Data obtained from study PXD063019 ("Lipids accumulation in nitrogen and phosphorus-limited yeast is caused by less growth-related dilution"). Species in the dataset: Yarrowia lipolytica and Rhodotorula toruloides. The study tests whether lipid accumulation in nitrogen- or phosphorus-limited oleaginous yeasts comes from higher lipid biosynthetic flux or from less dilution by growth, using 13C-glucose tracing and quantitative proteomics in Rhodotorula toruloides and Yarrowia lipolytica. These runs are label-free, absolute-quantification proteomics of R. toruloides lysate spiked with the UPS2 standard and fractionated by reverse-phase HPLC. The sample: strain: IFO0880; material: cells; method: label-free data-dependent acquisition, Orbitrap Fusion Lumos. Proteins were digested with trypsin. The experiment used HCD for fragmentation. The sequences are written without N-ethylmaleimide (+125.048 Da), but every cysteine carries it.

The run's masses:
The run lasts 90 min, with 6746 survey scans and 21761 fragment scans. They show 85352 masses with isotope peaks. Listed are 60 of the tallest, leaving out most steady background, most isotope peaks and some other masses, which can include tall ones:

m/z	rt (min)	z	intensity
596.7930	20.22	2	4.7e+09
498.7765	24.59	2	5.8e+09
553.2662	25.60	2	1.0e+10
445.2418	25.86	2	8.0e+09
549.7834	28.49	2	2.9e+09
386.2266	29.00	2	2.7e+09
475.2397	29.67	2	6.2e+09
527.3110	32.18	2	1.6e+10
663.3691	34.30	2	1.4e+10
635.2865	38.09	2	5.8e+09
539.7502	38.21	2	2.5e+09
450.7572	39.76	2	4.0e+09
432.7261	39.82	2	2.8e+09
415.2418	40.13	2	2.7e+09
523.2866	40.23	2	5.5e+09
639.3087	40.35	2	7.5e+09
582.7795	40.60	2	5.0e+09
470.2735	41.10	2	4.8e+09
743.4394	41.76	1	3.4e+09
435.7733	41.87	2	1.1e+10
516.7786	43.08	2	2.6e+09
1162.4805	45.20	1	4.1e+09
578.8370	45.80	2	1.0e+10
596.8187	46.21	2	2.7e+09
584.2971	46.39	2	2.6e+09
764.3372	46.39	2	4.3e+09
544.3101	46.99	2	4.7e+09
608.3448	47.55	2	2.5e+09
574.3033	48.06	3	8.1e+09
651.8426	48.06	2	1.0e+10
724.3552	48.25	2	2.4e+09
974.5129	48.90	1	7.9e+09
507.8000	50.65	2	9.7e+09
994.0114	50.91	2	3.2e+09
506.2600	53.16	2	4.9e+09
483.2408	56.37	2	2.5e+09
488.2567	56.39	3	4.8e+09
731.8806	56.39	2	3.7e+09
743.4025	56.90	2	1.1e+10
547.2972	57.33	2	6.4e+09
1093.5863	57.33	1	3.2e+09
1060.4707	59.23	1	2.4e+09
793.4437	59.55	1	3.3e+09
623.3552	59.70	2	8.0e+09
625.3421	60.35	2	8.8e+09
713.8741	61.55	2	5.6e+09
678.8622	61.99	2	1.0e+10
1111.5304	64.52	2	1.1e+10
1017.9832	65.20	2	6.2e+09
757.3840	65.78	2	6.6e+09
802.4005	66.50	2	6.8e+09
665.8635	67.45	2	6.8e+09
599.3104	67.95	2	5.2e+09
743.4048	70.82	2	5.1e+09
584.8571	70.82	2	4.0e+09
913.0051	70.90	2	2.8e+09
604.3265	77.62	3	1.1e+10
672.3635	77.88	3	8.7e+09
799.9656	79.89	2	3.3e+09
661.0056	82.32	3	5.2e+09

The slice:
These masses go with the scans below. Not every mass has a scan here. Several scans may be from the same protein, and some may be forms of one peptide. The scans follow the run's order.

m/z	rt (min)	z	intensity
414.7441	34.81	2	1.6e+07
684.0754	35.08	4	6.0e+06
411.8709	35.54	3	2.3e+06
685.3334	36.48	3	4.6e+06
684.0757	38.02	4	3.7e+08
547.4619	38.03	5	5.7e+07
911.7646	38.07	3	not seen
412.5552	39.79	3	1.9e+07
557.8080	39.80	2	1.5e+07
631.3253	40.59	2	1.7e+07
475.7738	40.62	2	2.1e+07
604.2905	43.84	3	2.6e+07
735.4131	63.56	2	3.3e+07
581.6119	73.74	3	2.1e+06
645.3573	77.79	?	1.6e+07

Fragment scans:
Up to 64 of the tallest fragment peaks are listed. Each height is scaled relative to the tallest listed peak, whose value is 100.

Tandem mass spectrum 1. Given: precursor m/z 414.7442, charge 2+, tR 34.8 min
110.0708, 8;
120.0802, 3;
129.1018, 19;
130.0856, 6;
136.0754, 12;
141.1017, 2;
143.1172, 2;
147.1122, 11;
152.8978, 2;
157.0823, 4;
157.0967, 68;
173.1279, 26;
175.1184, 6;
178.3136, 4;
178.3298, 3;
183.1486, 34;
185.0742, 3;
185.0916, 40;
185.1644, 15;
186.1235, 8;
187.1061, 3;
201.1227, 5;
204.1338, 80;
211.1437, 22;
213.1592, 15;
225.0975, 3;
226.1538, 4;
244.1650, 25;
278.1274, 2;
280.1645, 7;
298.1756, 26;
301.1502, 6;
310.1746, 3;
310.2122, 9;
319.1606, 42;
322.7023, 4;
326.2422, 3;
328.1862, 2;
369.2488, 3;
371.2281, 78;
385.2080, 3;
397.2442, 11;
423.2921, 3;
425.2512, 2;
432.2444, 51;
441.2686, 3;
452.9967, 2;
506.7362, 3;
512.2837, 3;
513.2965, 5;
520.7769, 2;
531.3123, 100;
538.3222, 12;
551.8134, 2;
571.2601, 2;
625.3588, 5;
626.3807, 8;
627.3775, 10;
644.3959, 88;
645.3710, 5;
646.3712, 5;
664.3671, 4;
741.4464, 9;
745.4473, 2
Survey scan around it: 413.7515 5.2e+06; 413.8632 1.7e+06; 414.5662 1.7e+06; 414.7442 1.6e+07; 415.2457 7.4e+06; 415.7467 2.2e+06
Top candidate: SPIVIDGK - 0.99
Source protein: 60S ribosomal protein l16 (Rt10032_c16g5625, A0A511KMK3)
Fragment ions: 531.3123 [y5], 644.3959 [y6], 204.1338 [y2], 371.2281 [y7(2+)], 157.0967 [a2], 432.2444 [y4], 319.1606 [y3], 185.0916 [b2], 183.1486 [int. PI-CO], 298.1756 [b3], 211.1437 [int. PI], 129.1018 [y1-H2O], 213.1592 [int. IV], 185.1644 [int. IV-CO], 538.3222 [int. PIVID], 147.1122 [y1], 397.2442 [b4], 310.2122 [int. PIV], 741.4464 [y7], 626.3807 [y6-H2O], 186.1235 [y2-H2O], 280.1645 [b3-H2O], 301.1502 [y3-H2O], 130.0856 [y1-NH3], 513.2965 [y5-H2O], 625.3588 [b6], 322.7023 [y6(2+)], 664.3671 [b7-H2O], 441.2686 [int. IVID], 369.2488 [a4], 385.2080 [int. VIDG], 187.1061 [y2-NH3], 326.2422 [int. IVI], 328.1862 [int. VID]

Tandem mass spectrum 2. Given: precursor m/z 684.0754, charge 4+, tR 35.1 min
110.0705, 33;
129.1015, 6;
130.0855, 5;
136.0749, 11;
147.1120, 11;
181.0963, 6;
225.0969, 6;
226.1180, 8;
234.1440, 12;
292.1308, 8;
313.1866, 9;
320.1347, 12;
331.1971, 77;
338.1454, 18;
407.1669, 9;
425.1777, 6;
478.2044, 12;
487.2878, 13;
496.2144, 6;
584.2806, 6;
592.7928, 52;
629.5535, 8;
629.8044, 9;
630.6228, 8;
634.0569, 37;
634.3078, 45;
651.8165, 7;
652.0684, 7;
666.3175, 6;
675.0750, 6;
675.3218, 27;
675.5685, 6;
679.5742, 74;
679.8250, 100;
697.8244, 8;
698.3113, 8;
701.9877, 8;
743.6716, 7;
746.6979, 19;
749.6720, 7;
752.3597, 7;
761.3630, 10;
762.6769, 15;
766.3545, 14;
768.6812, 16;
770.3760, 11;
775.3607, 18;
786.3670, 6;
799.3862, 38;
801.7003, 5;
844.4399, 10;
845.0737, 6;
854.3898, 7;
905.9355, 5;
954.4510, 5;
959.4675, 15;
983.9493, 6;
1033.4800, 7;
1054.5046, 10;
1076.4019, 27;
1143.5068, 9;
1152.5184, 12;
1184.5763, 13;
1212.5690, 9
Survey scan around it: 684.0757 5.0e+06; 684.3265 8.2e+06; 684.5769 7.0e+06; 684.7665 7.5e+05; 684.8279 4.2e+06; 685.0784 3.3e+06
Top candidate: EAHSAPSSRPGSTFHPQDELDGVPSK - 0.99
Source protein: BY PROTMAP: gi|472581777|gb|EMS19492.1| MFS transporter, sugar:H+ symporter [Rhodosporidium toruloides NP11] gi|647402513|emb|CDR48746.1| RHTO0S20e00496g1_1 [Rhodosporidium toruloides] (FGENESH: predicted gene_15.18, A0A0K3CUF1)
Fragment ions: 679.8250 [precursor-NH3(4+)], 331.1971 [y3], 679.5742 [precursor-H2O(4+)], 592.7928 [y11(2+)], 634.3078 [y24(4+) isotope], 799.3862 [y23(3+)], 634.0569 [y24(4+)], 110.0705 [immonium H], 746.6979 [y21(3+)], 338.1454 [b3], 775.3607 [b15(2+)], 768.6812 [b22(3+)], 959.4675 [y9], 766.3545 [b15-H2O(2+)], 1184.5763 [y11], 487.2878 [y5], 320.1347 [b3-H2O], 1152.5184 [b22(2+)], 234.1440 [y2], 478.2044 [b5-H2O], 770.3760 [y22(3+)], 147.1120 [y1], 844.4399 [y8], 1143.5068 [b22-H2O(2+)], 313.1866 [y3-H2O], 407.1669 [b4-H2O], 697.8244 [b14-H2O(2+)], 698.3113 [b14-NH3(2+)], 226.1180 [int. PQ], 630.6228 [b18(3+)], 652.0684 [y25(4+) isotope], 651.8165 [y25(4+)], 749.6720 [b21(3+)], 129.1015 [y1-H2O], 496.2144 [b5], 425.1777 [b4], 845.0737 [y24(3+)], 584.2806 [y11-NH3(2+)], 225.0969 [int. HS], 130.0855 [y1-NH3], 801.7003 [b23(3+)], 905.9355 [y17(2+)]

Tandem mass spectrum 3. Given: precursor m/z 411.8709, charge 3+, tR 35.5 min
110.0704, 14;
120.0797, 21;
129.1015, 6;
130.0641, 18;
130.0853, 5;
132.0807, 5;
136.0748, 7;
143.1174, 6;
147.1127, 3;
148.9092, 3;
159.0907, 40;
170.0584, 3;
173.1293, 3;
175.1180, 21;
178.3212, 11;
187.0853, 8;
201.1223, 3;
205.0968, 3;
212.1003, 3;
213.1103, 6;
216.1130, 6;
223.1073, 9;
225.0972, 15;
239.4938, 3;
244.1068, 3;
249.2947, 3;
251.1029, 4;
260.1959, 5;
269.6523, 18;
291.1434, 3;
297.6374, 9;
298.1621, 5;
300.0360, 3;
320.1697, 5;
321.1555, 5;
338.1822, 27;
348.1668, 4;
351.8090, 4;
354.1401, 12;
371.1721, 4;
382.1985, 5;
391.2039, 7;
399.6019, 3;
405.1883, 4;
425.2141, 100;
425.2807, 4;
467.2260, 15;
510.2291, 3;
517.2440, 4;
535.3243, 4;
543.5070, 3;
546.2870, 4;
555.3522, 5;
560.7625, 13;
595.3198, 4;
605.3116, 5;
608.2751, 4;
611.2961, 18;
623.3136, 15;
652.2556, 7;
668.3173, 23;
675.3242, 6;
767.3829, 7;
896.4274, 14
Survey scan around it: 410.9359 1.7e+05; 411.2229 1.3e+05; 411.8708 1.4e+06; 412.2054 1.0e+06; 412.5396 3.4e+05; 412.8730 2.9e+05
Top candidate: LSHEVGWSYR - 0.99
Source protein: 60S ribosomal protein l16 (Rt10032_c16g5625, A0A511KMK3)
Fragment ions: 425.2141 [y3], 159.0907 [immonium W], 338.1822 [b3], 668.3173 [y5], 175.1180 [y1], 611.2961 [y4], 623.3136 [b6], 225.0972 [int. SH], 467.2260 [b4], 896.4274 [b8], 110.0704 [immonium H], 560.7625 [y9(2+)], 354.1401 [int. SHE], 297.6374 [y4-NH3(2+)], 223.1073 [int. SY-CO], 136.0748 [immonium Y], 767.3829 [y6], 213.1103 [y3(2+)], 216.1130 [int. GW-CO], 320.1697 [b3-H2O], 605.3116 [b6-H2O], 321.1555 [y2-NH3], 517.2440 [y8(2+)], 595.3198 [a6], 251.1029 [int. SY], 173.1293 [a2], 201.1223 [b2], 244.1068 [int. GW]

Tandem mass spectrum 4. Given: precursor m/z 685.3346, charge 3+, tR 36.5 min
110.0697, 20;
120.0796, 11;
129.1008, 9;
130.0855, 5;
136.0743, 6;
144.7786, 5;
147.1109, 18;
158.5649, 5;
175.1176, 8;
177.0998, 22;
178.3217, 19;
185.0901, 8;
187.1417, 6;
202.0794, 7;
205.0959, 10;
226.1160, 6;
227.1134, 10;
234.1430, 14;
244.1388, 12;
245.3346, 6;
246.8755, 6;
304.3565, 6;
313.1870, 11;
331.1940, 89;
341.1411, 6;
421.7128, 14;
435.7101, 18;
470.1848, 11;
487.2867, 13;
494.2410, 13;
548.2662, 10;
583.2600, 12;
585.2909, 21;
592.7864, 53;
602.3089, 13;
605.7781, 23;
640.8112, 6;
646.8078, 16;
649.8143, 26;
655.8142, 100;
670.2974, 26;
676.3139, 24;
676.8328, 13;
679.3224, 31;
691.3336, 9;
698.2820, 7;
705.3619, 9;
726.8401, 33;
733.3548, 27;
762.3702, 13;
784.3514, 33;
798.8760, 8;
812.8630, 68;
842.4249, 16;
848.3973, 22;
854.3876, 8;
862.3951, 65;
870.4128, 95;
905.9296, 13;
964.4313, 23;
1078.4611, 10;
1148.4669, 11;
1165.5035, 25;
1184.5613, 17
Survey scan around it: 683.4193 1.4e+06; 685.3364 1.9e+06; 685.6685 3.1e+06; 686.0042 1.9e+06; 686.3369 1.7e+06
Compared with scan 2, this peptide measures about 679.29 Da lighter. Shared peaks include that scan's y1, y2, y3, y5, y11, y11(2+) and y17(2+). Shifted by that mass, divided by the ion's charge: that scan's b15(2+) to 435.7101 (b8(2+) here), b22(2+) to 812.8630 (b15(2+) here).
Top candidate: SRPGSTFHPQDELDGVPSK - 0.99
Source protein: BY PROTMAP: gi|472581777|gb|EMS19492.1| MFS transporter, sugar:H+ symporter [Rhodosporidium toruloides NP11] gi|647402513|emb|CDR48746.1| RHTO0S20e00496g1_1 [Rhodosporidium toruloides] (FGENESH: predicted gene_15.18, A0A0K3CUF1)
Fragment ions: 870.4128 [b8], 331.1940 [y3], 812.8630 [b15(2+)], 862.3951 [b16(2+)], 592.7864 [y11(2+)], 726.8401 [b13(2+)], 784.3514 [b14(2+)], 679.3224 [precursor-H2O(3+)], 733.3548 [b7], 670.2974 [b12(2+)], 605.7781 [b11(2+)], 848.3973 [y16-H2O(2+)], 110.0697 [immonium H], 435.7101 [b8(2+)], 147.1109 [y1], 1184.5613 [y11], 234.1430 [y2], 487.2867 [y5], 905.9296 [y17(2+)], 602.3089 [y6], 244.1388 [b2], 120.0796 [immonium F], 470.1848 [int. PQDE], 313.1870 [y3-H2O], 548.2662 [b10(2+)], 227.1134 [b2-NH3], 705.3619 [a7], 129.1008 [y1-H2O], 185.0901 [int. PS], 226.1160 [int. PQ], 341.1411 [int. PQD], 130.0855 [y1-NH3]

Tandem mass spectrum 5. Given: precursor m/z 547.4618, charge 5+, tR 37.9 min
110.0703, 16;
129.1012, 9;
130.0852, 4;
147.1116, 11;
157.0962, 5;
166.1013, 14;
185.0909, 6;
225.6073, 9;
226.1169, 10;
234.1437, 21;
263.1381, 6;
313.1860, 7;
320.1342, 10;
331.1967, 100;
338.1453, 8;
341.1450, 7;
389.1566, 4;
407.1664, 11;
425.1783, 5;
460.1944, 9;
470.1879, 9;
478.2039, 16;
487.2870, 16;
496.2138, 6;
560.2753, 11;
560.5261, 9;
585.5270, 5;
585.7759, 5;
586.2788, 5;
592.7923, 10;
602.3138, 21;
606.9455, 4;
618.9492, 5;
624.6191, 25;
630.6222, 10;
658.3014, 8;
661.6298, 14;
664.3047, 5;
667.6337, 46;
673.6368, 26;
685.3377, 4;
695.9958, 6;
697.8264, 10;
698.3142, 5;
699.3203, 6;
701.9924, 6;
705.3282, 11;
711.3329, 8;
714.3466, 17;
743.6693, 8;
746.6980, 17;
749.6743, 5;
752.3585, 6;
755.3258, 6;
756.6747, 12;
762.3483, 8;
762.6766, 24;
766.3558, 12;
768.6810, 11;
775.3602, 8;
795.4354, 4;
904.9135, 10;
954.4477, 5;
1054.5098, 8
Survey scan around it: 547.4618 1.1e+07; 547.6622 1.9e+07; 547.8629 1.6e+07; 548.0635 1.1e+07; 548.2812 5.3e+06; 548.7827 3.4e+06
Same neutral mass as scan 2, in a different charge state, but 3 min later. Shared peaks include scan 2's b21(3+), b22(3+), y1, y2, y3, y5, y11(2+) and y21(3+).
Top candidate: EAHSAPSSRPGSTFHPQDELDGVPSK - 0.99
Source protein: BY PROTMAP: gi|472581777|gb|EMS19492.1| MFS transporter, sugar:H+ symporter [Rhodosporidium toruloides NP11] gi|647402513|emb|CDR48746.1| RHTO0S20e00496g1_1 [Rhodosporidium toruloides] (FGENESH: predicted gene_15.18, A0A0K3CUF1)
Fragment ions: 331.1967 [y3], 673.6368 [b19(3+)], 602.3138 [y6], 234.1437 [y2], 746.6980 [y21(3+)], 714.3466 [y20(3+)], 478.2039 [b5-H2O], 110.0703 [immonium H], 487.2870 [y5], 166.1013 [y3(2+)], 766.3558 [b15-H2O(2+)], 768.6810 [b22(3+)], 147.1116 [y1], 407.1664 [b4-H2O], 592.7923 [y11(2+)], 697.8264 [b14-H2O(2+)], 226.1169 [int. PQ], 320.1342 [b3-H2O], 630.6222 [b18(3+)], 129.1012 [y1-H2O], 470.1879 [int. PQDE], 338.1453 [b3], 775.3602 [b15(2+)], 711.3329 [b20(3+)], 341.1450 [int. PQD], 313.1860 [y3-H2O], 185.0909 [int. PS], 496.2138 [b5], 749.6743 [b21(3+)], 157.0962 [y3-H2O(2+)], 425.1783 [b4], 698.3142 [b14-NH3(2+)], 685.3377 [y19(3+)], 130.0852 [y1-NH3]

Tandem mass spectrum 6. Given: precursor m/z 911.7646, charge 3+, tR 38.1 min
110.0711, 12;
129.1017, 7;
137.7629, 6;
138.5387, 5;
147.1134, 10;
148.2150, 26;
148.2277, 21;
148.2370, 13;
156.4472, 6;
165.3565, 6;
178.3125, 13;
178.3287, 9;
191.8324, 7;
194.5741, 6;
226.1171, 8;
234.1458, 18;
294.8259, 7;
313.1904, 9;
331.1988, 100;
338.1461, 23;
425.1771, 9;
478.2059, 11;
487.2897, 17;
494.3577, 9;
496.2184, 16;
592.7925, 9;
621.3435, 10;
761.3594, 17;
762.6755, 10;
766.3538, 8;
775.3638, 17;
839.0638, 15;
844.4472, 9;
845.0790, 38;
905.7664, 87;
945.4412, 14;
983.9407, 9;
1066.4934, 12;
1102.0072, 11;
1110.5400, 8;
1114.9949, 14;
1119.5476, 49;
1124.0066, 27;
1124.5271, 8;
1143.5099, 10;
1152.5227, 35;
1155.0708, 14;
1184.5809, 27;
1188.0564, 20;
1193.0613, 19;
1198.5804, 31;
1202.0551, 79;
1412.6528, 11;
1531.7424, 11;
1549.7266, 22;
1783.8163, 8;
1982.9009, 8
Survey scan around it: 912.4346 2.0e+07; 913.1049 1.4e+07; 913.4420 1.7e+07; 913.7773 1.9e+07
The same neutral mass as scan 2, in a different charge state, but 3 min later. Shared peaks include that scan's y1, y2, y3, y5, y8, y11, y11(2+) and y24(3+).
Top candidate: EAHSAPSSRPGSTFHPQDELDGVPSK - 0.90
Source protein: BY PROTMAP: gi|472581777|gb|EMS19492.1| MFS transporter, sugar:H+ symporter [Rhodosporidium toruloides NP11] gi|647402513|emb|CDR48746.1| RHTO0S20e00496g1_1 [Rhodosporidium toruloides] (FGENESH: predicted gene_15.18, A0A0K3CUF1)
Fragment ions: 331.1988 [y3], 905.7664 [precursor-H2O(3+)], 1202.0551 [b23(2+)], 1119.5476 [y21(2+)], 845.0790 [y24(3+)], 1152.5227 [b22(2+)], 1198.5804 [y23(2+)], 1184.5809 [y11], 1124.0066 [b21(2+)], 338.1461 [b3], 1549.7266 [b15], 1193.0613 [b23-H2O(2+)], 234.1458 [y2], 487.2897 [y5], 775.3638 [b15(2+)], 496.2184 [b5], 1114.9949 [b21-H2O(2+)], 1155.0708 [y22(2+)], 945.4412 [b18(2+)], 1066.4934 [b20(2+)], 110.0711 [immonium H], 1412.6528 [b14], 478.2059 [b5-H2O], 1143.5099 [b22-H2O(2+)], 147.1134 [y1], 313.1904 [y3-H2O], 592.7925 [y11(2+)], 425.1771 [b4], 844.4472 [y8], 766.3538 [b15-H2O(2+)], 1110.5400 [y21-H2O(2+)], 129.1017 [y1-H2O]

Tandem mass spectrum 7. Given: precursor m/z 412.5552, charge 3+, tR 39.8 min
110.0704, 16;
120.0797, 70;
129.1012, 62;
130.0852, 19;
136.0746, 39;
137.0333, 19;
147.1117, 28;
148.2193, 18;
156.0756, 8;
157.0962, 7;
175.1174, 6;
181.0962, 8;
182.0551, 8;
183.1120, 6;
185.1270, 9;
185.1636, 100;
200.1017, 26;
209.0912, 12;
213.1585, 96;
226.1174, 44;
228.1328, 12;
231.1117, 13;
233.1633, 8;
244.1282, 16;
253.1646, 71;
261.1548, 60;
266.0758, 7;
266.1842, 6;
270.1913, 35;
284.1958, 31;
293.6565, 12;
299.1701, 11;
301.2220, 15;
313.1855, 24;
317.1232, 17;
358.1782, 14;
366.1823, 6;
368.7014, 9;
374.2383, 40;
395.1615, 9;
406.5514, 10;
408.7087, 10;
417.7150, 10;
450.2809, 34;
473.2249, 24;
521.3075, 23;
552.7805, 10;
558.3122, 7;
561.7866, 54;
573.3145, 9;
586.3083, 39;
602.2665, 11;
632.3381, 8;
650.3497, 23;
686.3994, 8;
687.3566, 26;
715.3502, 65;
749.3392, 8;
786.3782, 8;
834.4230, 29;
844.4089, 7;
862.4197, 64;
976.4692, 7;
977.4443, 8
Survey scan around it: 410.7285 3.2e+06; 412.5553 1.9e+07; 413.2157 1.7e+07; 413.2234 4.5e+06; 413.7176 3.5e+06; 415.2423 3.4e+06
Top candidate: LRYH[Oxidation]EFLNK - 0.75
Source protein: 60S ribosomal protein l16 (Rt10032_c16g5625, A0A511KMK3), if the peptide is right
Fragment ions: 253.1646 [b2-NH3], 120.0797 [immonium F], 715.3502 [b5], 862.4197 [b6], 129.1012 [y1-H2O], 261.1548 [y2], 561.7866 [y8(2+)], 374.2383 [y3], 136.0746 [immonium Y], 586.3083 [b4], 270.1913 [b2], 834.4230 [a6], 147.1117 [y1], 687.3566 [a5], 473.2249 [int. RYH[Oxidation]], 650.3497 [y5], 521.3075 [y4], 130.0852 [y1-NH3], 317.1232 [int. YH[Oxidation]], 244.1282 [y2-NH3], 110.0704 [immonium H], 358.1782 [b5(2+)], 293.6565 [b4(2+)], 228.1328 [int. LN], 602.2665 [int. RYH[Oxidation]E], 552.7805 [y8-H2O(2+)], 406.5514 [precursor-H2O(3+)], 632.3381 [y5-H2O], 786.3782 [y6-NH3], 844.4089 [b6-H2O], 558.3122 [a4]

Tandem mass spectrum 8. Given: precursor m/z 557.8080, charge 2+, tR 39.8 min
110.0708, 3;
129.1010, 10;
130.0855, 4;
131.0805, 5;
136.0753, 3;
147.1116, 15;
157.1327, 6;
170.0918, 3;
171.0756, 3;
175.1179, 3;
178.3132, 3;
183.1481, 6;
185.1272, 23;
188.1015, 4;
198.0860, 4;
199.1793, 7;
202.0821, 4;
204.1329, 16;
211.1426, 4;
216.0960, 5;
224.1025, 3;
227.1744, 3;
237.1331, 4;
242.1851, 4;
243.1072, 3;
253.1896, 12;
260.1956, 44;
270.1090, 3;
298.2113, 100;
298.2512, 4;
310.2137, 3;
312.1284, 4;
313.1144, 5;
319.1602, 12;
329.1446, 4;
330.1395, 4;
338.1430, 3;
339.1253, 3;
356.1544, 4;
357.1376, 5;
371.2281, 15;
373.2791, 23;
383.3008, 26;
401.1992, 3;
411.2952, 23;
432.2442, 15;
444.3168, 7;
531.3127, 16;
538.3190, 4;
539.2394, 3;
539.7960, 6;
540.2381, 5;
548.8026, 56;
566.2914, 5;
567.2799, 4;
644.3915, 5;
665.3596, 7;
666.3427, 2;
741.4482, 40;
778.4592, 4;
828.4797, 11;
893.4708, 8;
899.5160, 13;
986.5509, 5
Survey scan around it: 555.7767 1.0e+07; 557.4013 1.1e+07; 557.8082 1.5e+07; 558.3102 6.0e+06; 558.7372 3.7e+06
Compared with scan 1, this peptide measures about 286.13 Da heavier. Recurring here: scan 1's y1, y2, y3, y4, y5, y6, y7 and y7(2+).
Top candidate: QSASPIVIDGK - 0.99
Source protein: 60S ribosomal protein l16 (Rt10032_c16g5625, A0A511KMK3)
Fragment ions: 548.8026 [precursor-H2O(2+)], 741.4482 [y7], 531.3127 [y5], 204.1329 [y2], 371.2281 [y7(2+)], 147.1116 [y1], 432.2442 [y4], 899.5160 [y9], 319.1602 [y3], 828.4797 [y8], 129.1010 [y1-H2O], 893.4708 [b9-H2O], 665.3596 [b7-H2O], 183.1481 [int. PI-CO], 357.1376 [b4-NH3], 986.5509 [y10], 644.3915 [y6], 566.2914 [b6-H2O], 216.0960 [b2], 130.0855 [y1-NH3], 198.0860 [b2-H2O], 211.1426 [int. PI], 188.1015 [a2], 567.2799 [b6-NH3], 538.3190 [int. PIVID], 356.1544 [b4-H2O], 310.2137 [int. PIV], 270.1090 [b3-NH3], 666.3427 [b7-NH3]

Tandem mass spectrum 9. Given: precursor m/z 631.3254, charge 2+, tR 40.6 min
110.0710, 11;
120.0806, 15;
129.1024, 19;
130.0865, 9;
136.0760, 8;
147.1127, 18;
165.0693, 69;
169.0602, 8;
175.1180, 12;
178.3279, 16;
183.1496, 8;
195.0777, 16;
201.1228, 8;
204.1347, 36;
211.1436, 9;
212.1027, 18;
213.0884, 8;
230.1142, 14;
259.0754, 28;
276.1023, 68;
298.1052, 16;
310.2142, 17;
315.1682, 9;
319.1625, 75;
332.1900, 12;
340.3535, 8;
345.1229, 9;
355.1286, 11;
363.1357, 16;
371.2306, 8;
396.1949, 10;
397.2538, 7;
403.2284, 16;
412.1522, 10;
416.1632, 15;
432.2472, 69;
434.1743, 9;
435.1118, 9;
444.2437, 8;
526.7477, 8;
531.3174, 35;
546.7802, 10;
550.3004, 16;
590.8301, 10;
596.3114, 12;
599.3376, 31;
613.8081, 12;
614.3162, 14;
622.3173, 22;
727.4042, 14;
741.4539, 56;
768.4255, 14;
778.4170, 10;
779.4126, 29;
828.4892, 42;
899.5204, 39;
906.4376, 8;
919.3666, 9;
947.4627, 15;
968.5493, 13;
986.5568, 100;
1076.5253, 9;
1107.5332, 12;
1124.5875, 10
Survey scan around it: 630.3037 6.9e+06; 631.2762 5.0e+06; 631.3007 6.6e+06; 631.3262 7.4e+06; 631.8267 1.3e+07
Relative to scan 8, the neutral mass is about 147.03 Da heavier. The peaks in common include scan 8's y3, y4, y5, y7, y7(2+), y8, y9 and y10. Shifted by that mass: scan 8's b2 to 363.1357 (b3 here).
Top candidate: M[Oxidation]QSASPIVIDGK - 0.99
Source protein: 60S ribosomal protein l16 (Rt10032_c16g5625, A0A511KMK3)
Fragment ions: 986.5568 [y10], 319.1625 [y3], 432.2472 [y4], 276.1023 [b2], 741.4539 [y7], 828.4892 [y8], 899.5204 [y9], 204.1347 [y2], 531.3174 [y5], 259.0754 [b2-NH3], 622.3173 [precursor-H2O(2+)], 129.1024 [y1-H2O], 212.1027 [b2-CH4SO], 147.1127 [y1], 310.2142 [int. PIV], 363.1357 [b3], 416.1632 [b4-H2O], 968.5493 [y10-H2O], 345.1229 [b3-H2O], 211.1436 [int. PI], 130.0865 [y1-NH3], 434.1743 [b4], 183.1496 [int. PI-CO], 371.2306 [y7(2+)]

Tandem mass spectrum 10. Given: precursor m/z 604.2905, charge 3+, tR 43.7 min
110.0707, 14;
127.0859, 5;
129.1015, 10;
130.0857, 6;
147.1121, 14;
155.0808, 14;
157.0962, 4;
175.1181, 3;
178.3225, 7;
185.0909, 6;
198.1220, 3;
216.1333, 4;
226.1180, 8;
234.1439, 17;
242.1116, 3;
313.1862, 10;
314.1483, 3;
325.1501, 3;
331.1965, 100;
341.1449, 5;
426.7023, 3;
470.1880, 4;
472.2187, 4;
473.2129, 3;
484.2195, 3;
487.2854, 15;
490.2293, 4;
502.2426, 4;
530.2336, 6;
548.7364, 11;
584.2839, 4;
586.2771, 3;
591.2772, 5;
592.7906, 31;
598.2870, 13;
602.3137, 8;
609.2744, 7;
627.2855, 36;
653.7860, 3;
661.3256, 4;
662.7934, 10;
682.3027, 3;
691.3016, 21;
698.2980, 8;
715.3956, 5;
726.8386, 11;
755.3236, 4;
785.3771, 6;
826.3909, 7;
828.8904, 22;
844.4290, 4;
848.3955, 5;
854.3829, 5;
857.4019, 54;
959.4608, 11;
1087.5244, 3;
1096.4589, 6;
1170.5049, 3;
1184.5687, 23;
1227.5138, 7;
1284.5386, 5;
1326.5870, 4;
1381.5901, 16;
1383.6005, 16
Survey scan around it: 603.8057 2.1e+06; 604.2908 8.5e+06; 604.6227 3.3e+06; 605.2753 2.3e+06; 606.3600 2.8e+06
Against scan 4, the neutral mass is about 243.13 Da lighter. Recurring here: that scan's y1, y2, y3, y5, y6, y11 and y11(2+). Shifted by that mass, divided by the ion's charge: scan 4's b7 to 490.2293 (b5 here), b8 to 627.2855 (b6 here), b8(2+) to 314.1483 (b6(2+) here), b10(2+) to 426.7023 (b8(2+) here), b11(2+) to 484.2195 (b9(2+) here).
Top candidate: PGSTFHPQDELDGVPSK - 0.99
Source protein: BY PROTMAP: gi|472581777|gb|EMS19492.1| MFS transporter, sugar:H+ symporter [Rhodosporidium toruloides NP11] gi|647402513|emb|CDR48746.1| RHTO0S20e00496g1_1 [Rhodosporidium toruloides] (FGENESH: predicted gene_15.18, A0A0K3CUF1)
Fragment ions: 331.1965 [y3], 857.4019 [y16(2+)], 627.2855 [b6], 592.7906 [y11(2+)], 1184.5687 [y11], 828.8904 [y15(2+)], 691.3016 [b13(2+)], 234.1439 [y2], 1381.5901 [b13], 487.2854 [y5], 155.0808 [b2], 147.1121 [y1], 110.0707 [immonium H], 598.2870 [precursor-H2O(3+)], 548.7364 [b10(2+)], 959.4608 [y9], 662.7934 [b12(2+)], 313.1862 [y3-H2O], 129.1015 [y1-H2O], 226.1180 [int. PQ], 698.2980 [int. PQDELD], 602.3137 [y6], 609.2744 [b6-H2O], 130.0857 [y1-NH3], 1096.4589 [b10], 785.3771 [y14(2+)], 185.0909 [int. PS], 127.0859 [a2], 341.1449 [int. PQD], 848.3955 [y16-H2O(2+)], 715.3956 [y7], 490.2293 [b5], 661.3256 [y12(2+)], 472.2187 [b5-H2O], 216.1333 [y2-H2O], 844.4290 [y8], 584.2839 [y11-NH3(2+)], 470.1880 [int. PQDE], 157.0962 [y3-H2O(2+)], 653.7860 [b12-H2O(2+)], 426.7023 [b8(2+)], 314.1483 [b6(2+)], 325.1501 [b4-H2O], 242.1116 [b3], 484.2195 [b9(2+)], 1087.5244 [y10], 682.3027 [b13-H2O(2+)], 198.1220 [int. PQ-CO], 473.2129 [int. STFH]

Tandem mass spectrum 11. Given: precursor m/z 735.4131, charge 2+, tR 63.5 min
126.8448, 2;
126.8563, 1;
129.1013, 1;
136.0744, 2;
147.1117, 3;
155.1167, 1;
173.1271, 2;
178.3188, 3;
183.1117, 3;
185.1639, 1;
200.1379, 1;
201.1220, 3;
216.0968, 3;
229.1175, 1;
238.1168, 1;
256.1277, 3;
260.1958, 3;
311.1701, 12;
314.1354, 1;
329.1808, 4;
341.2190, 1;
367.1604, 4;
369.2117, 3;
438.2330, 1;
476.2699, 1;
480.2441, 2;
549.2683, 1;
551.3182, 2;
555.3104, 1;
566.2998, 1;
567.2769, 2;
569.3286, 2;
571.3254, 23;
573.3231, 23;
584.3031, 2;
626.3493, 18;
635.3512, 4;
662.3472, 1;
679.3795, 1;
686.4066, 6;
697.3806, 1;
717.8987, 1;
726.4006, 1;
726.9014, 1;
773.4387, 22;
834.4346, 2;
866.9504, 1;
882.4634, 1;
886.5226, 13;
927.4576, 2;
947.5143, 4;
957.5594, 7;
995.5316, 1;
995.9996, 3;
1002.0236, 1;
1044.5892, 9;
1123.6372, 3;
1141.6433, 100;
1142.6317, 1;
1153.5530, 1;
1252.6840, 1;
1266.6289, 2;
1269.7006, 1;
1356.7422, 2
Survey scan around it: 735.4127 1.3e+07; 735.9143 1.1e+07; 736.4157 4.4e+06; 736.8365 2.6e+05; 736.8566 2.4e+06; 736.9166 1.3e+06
Top candidate: LSQPSALSLPSEIK - 0.99
Source protein: Phosphatidylethanolamine-binding protein PEBP (AAT19DRAFT_8718, A0A2T0AI50)
Fragment ions: 1141.6433 [y11], 571.3254 [y11(2+)], 573.3231 [y5], 773.4387 [y7], 626.3493 [y12-H2O(2+)], 886.5226 [y8], 311.1701 [b3-H2O], 1044.5892 [y10], 957.5594 [y9], 686.4066 [y6], 635.3512 [y12(2+)], 329.1808 [b3], 147.1117 [y1], 369.2117 [int. PSAL], 260.1958 [y2], 216.0968 [int. SQ], 183.1117 [b2-H2O], 201.1220 [b2], 1123.6372 [y11-H2O], 256.1277 [int. PSA], 173.1271 [a2], 584.3031 [b6], 569.3286 [int. PSALSL], 567.2769 [b6-NH3], 1356.7422 [y13], 726.9014 [precursor-NH3(2+)], 238.1168 [int. PSA-H2O], 726.4006 [precursor-H2O(2+)], 1252.6840 [y12-NH3], 697.3806 [b7], 555.3104 [y5-H2O], 314.1354 [int. PSE], 129.1013 [y1-H2O], 679.3795 [b7-H2O], 476.2699 [y4], 1269.7006 [y12]

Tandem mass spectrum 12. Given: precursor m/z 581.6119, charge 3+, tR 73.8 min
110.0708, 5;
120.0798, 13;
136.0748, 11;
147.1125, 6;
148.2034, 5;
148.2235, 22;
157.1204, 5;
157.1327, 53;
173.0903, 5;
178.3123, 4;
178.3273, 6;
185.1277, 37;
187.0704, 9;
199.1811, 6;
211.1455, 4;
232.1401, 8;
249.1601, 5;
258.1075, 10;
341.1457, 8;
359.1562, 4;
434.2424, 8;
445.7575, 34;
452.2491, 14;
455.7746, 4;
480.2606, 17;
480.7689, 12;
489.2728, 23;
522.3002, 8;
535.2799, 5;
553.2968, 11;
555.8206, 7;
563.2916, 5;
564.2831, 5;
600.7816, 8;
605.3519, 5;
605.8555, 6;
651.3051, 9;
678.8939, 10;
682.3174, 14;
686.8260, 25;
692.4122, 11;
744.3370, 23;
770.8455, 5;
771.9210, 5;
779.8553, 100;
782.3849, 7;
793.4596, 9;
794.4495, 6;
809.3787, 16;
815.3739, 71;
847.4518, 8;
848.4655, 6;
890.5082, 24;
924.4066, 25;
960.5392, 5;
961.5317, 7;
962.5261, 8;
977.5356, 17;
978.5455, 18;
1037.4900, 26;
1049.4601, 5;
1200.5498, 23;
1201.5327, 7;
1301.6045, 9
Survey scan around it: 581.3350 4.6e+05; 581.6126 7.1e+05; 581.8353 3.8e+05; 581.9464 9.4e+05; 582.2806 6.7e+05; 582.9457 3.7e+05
Top candidate: LAADATYLDCFRMK - 0.99
Source protein: BY PROTMAP: gi|472581777|gb|EMS19492.1| MFS transporter, sugar:H+ symporter [Rhodosporidium toruloides NP11] gi|647402513|emb|CDR48746.1| RHTO0S20e00496g1_1 [Rhodosporidium toruloides] (FGENESH: predicted gene_15.18, A0A0K3CUF1)
Fragment ions: 779.8553 [y12(2+)], 815.3739 [y13(2+)], 157.1327 [a2], 185.1277 [b2], 1037.4900 [y7], 686.8260 [y10(2+)], 924.4066 [y6], 1200.5498 [y8], 744.3370 [y11(2+)], 809.3787 [y5], 120.0798 [immonium F], 136.0748 [immonium Y], 258.1075 [int. AAD], 187.0704 [int. AD], 1301.6045 [y9], 651.3051 [y9(2+)], 600.7816 [y8(2+)], 147.1125 [y1], 770.8455 [y12-H2O(2+)], 173.0903 [int. AT], 359.1562 [int. ADAT]

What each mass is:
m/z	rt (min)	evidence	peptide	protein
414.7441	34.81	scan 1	SPIVIDGK	60S ribosomal protein l16 (A0A511KMK3)
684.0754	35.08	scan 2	EAHSAPSSRPGSTFHPQDELDGVPSK	BY PROTMAP: gi|472581777|gb|EMS19492.1| MFS transporter, sugar:H+ symporter [Rhodosporidium toruloides NP11] gi|647402513|emb|CDR48746.1| RHTO0S20e00496g1_1 [Rhodosporidium toruloides] (A0A0K3CUF1)
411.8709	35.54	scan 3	LSHEVGWSYR	60S ribosomal protein l16 (A0A511KMK3)
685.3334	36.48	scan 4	SRPGSTFHPQDELDGVPSK	BY PROTMAP: gi|472581777|gb|EMS19492.1| MFS transporter, sugar:H+ symporter [Rhodosporidium toruloides NP11] gi|647402513|emb|CDR48746.1| RHTO0S20e00496g1_1 [Rhodosporidium toruloides] (A0A0K3CUF1)
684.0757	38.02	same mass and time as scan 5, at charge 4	EAHSAPSSRPGSTFHPQDELDGVPSK	BY PROTMAP: gi|472581777|gb|EMS19492.1| MFS transporter, sugar:H+ symporter [Rhodosporidium toruloides NP11] gi|647402513|emb|CDR48746.1| RHTO0S20e00496g1_1 [Rhodosporidium toruloides] (A0A0K3CUF1)
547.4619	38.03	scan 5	EAHSAPSSRPGSTFHPQDELDGVPSK	BY PROTMAP: gi|472581777|gb|EMS19492.1| MFS transporter, sugar:H+ symporter [Rhodosporidium toruloides NP11] gi|647402513|emb|CDR48746.1| RHTO0S20e00496g1_1 [Rhodosporidium toruloides] (A0A0K3CUF1)
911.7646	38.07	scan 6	EAHSAPSSRPGSTFHPQDELDGVPSK	BY PROTMAP: gi|472581777|gb|EMS19492.1| MFS transporter, sugar:H+ symporter [Rhodosporidium toruloides NP11] gi|647402513|emb|CDR48746.1| RHTO0S20e00496g1_1 [Rhodosporidium toruloides] (A0A0K3CUF1)
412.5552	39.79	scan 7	LRYH[Oxidation]EFLNK (uncertain)	60S ribosomal protein l16 (A0A511KMK3), if the peptide is right
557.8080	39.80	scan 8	QSASPIVIDGK	60S ribosomal protein l16 (A0A511KMK3)
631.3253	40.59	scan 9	M[Oxidation]QSASPIVIDGK	60S ribosomal protein l16 (A0A511KMK3)
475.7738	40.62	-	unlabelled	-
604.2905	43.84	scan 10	PGSTFHPQDELDGVPSK	BY PROTMAP: gi|472581777|gb|EMS19492.1| MFS transporter, sugar:H+ symporter [Rhodosporidium toruloides NP11] gi|647402513|emb|CDR48746.1| RHTO0S20e00496g1_1 [Rhodosporidium toruloides] (A0A0K3CUF1)
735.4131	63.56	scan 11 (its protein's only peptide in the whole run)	LSQPSALSLPSEIK	Phosphatidylethanolamine-binding protein PEBP (A0A2T0AI50) (rests on one peptide)
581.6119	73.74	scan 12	LAADATYLDCFRMK	BY PROTMAP: gi|472581777|gb|EMS19492.1| MFS transporter, sugar:H+ symporter [Rhodosporidium toruloides NP11] gi|647402513|emb|CDR48746.1| RHTO0S20e00496g1_1 [Rhodosporidium toruloides] (A0A0K3CUF1)
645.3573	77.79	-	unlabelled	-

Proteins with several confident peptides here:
- Scans 1, 3, 8 and 9: 4 peptides of 60S ribosomal protein l16 (Rt10032_c16g5625, A0A511KMK3). These scans cover residues 9-20 and 161-170 of its 220 residues. Scan 7 may belong here too.
- Scans 2, 4, 5, 6, 10 and 12: 4 peptides of BY PROTMAP: gi|472581777|gb|EMS19492.1| MFS transporter, sugar:H+ symporter [Rhodosporidium toruloides NP11] gi|647402513|emb|CDR48746.1| RHTO0S20e00496g1_1 [Rhodosporidium toruloides] (FGENESH: predicted gene_15.18, A0A0K3CUF1). These scans cover residues 31-56 and 305-318 of its 578 residues.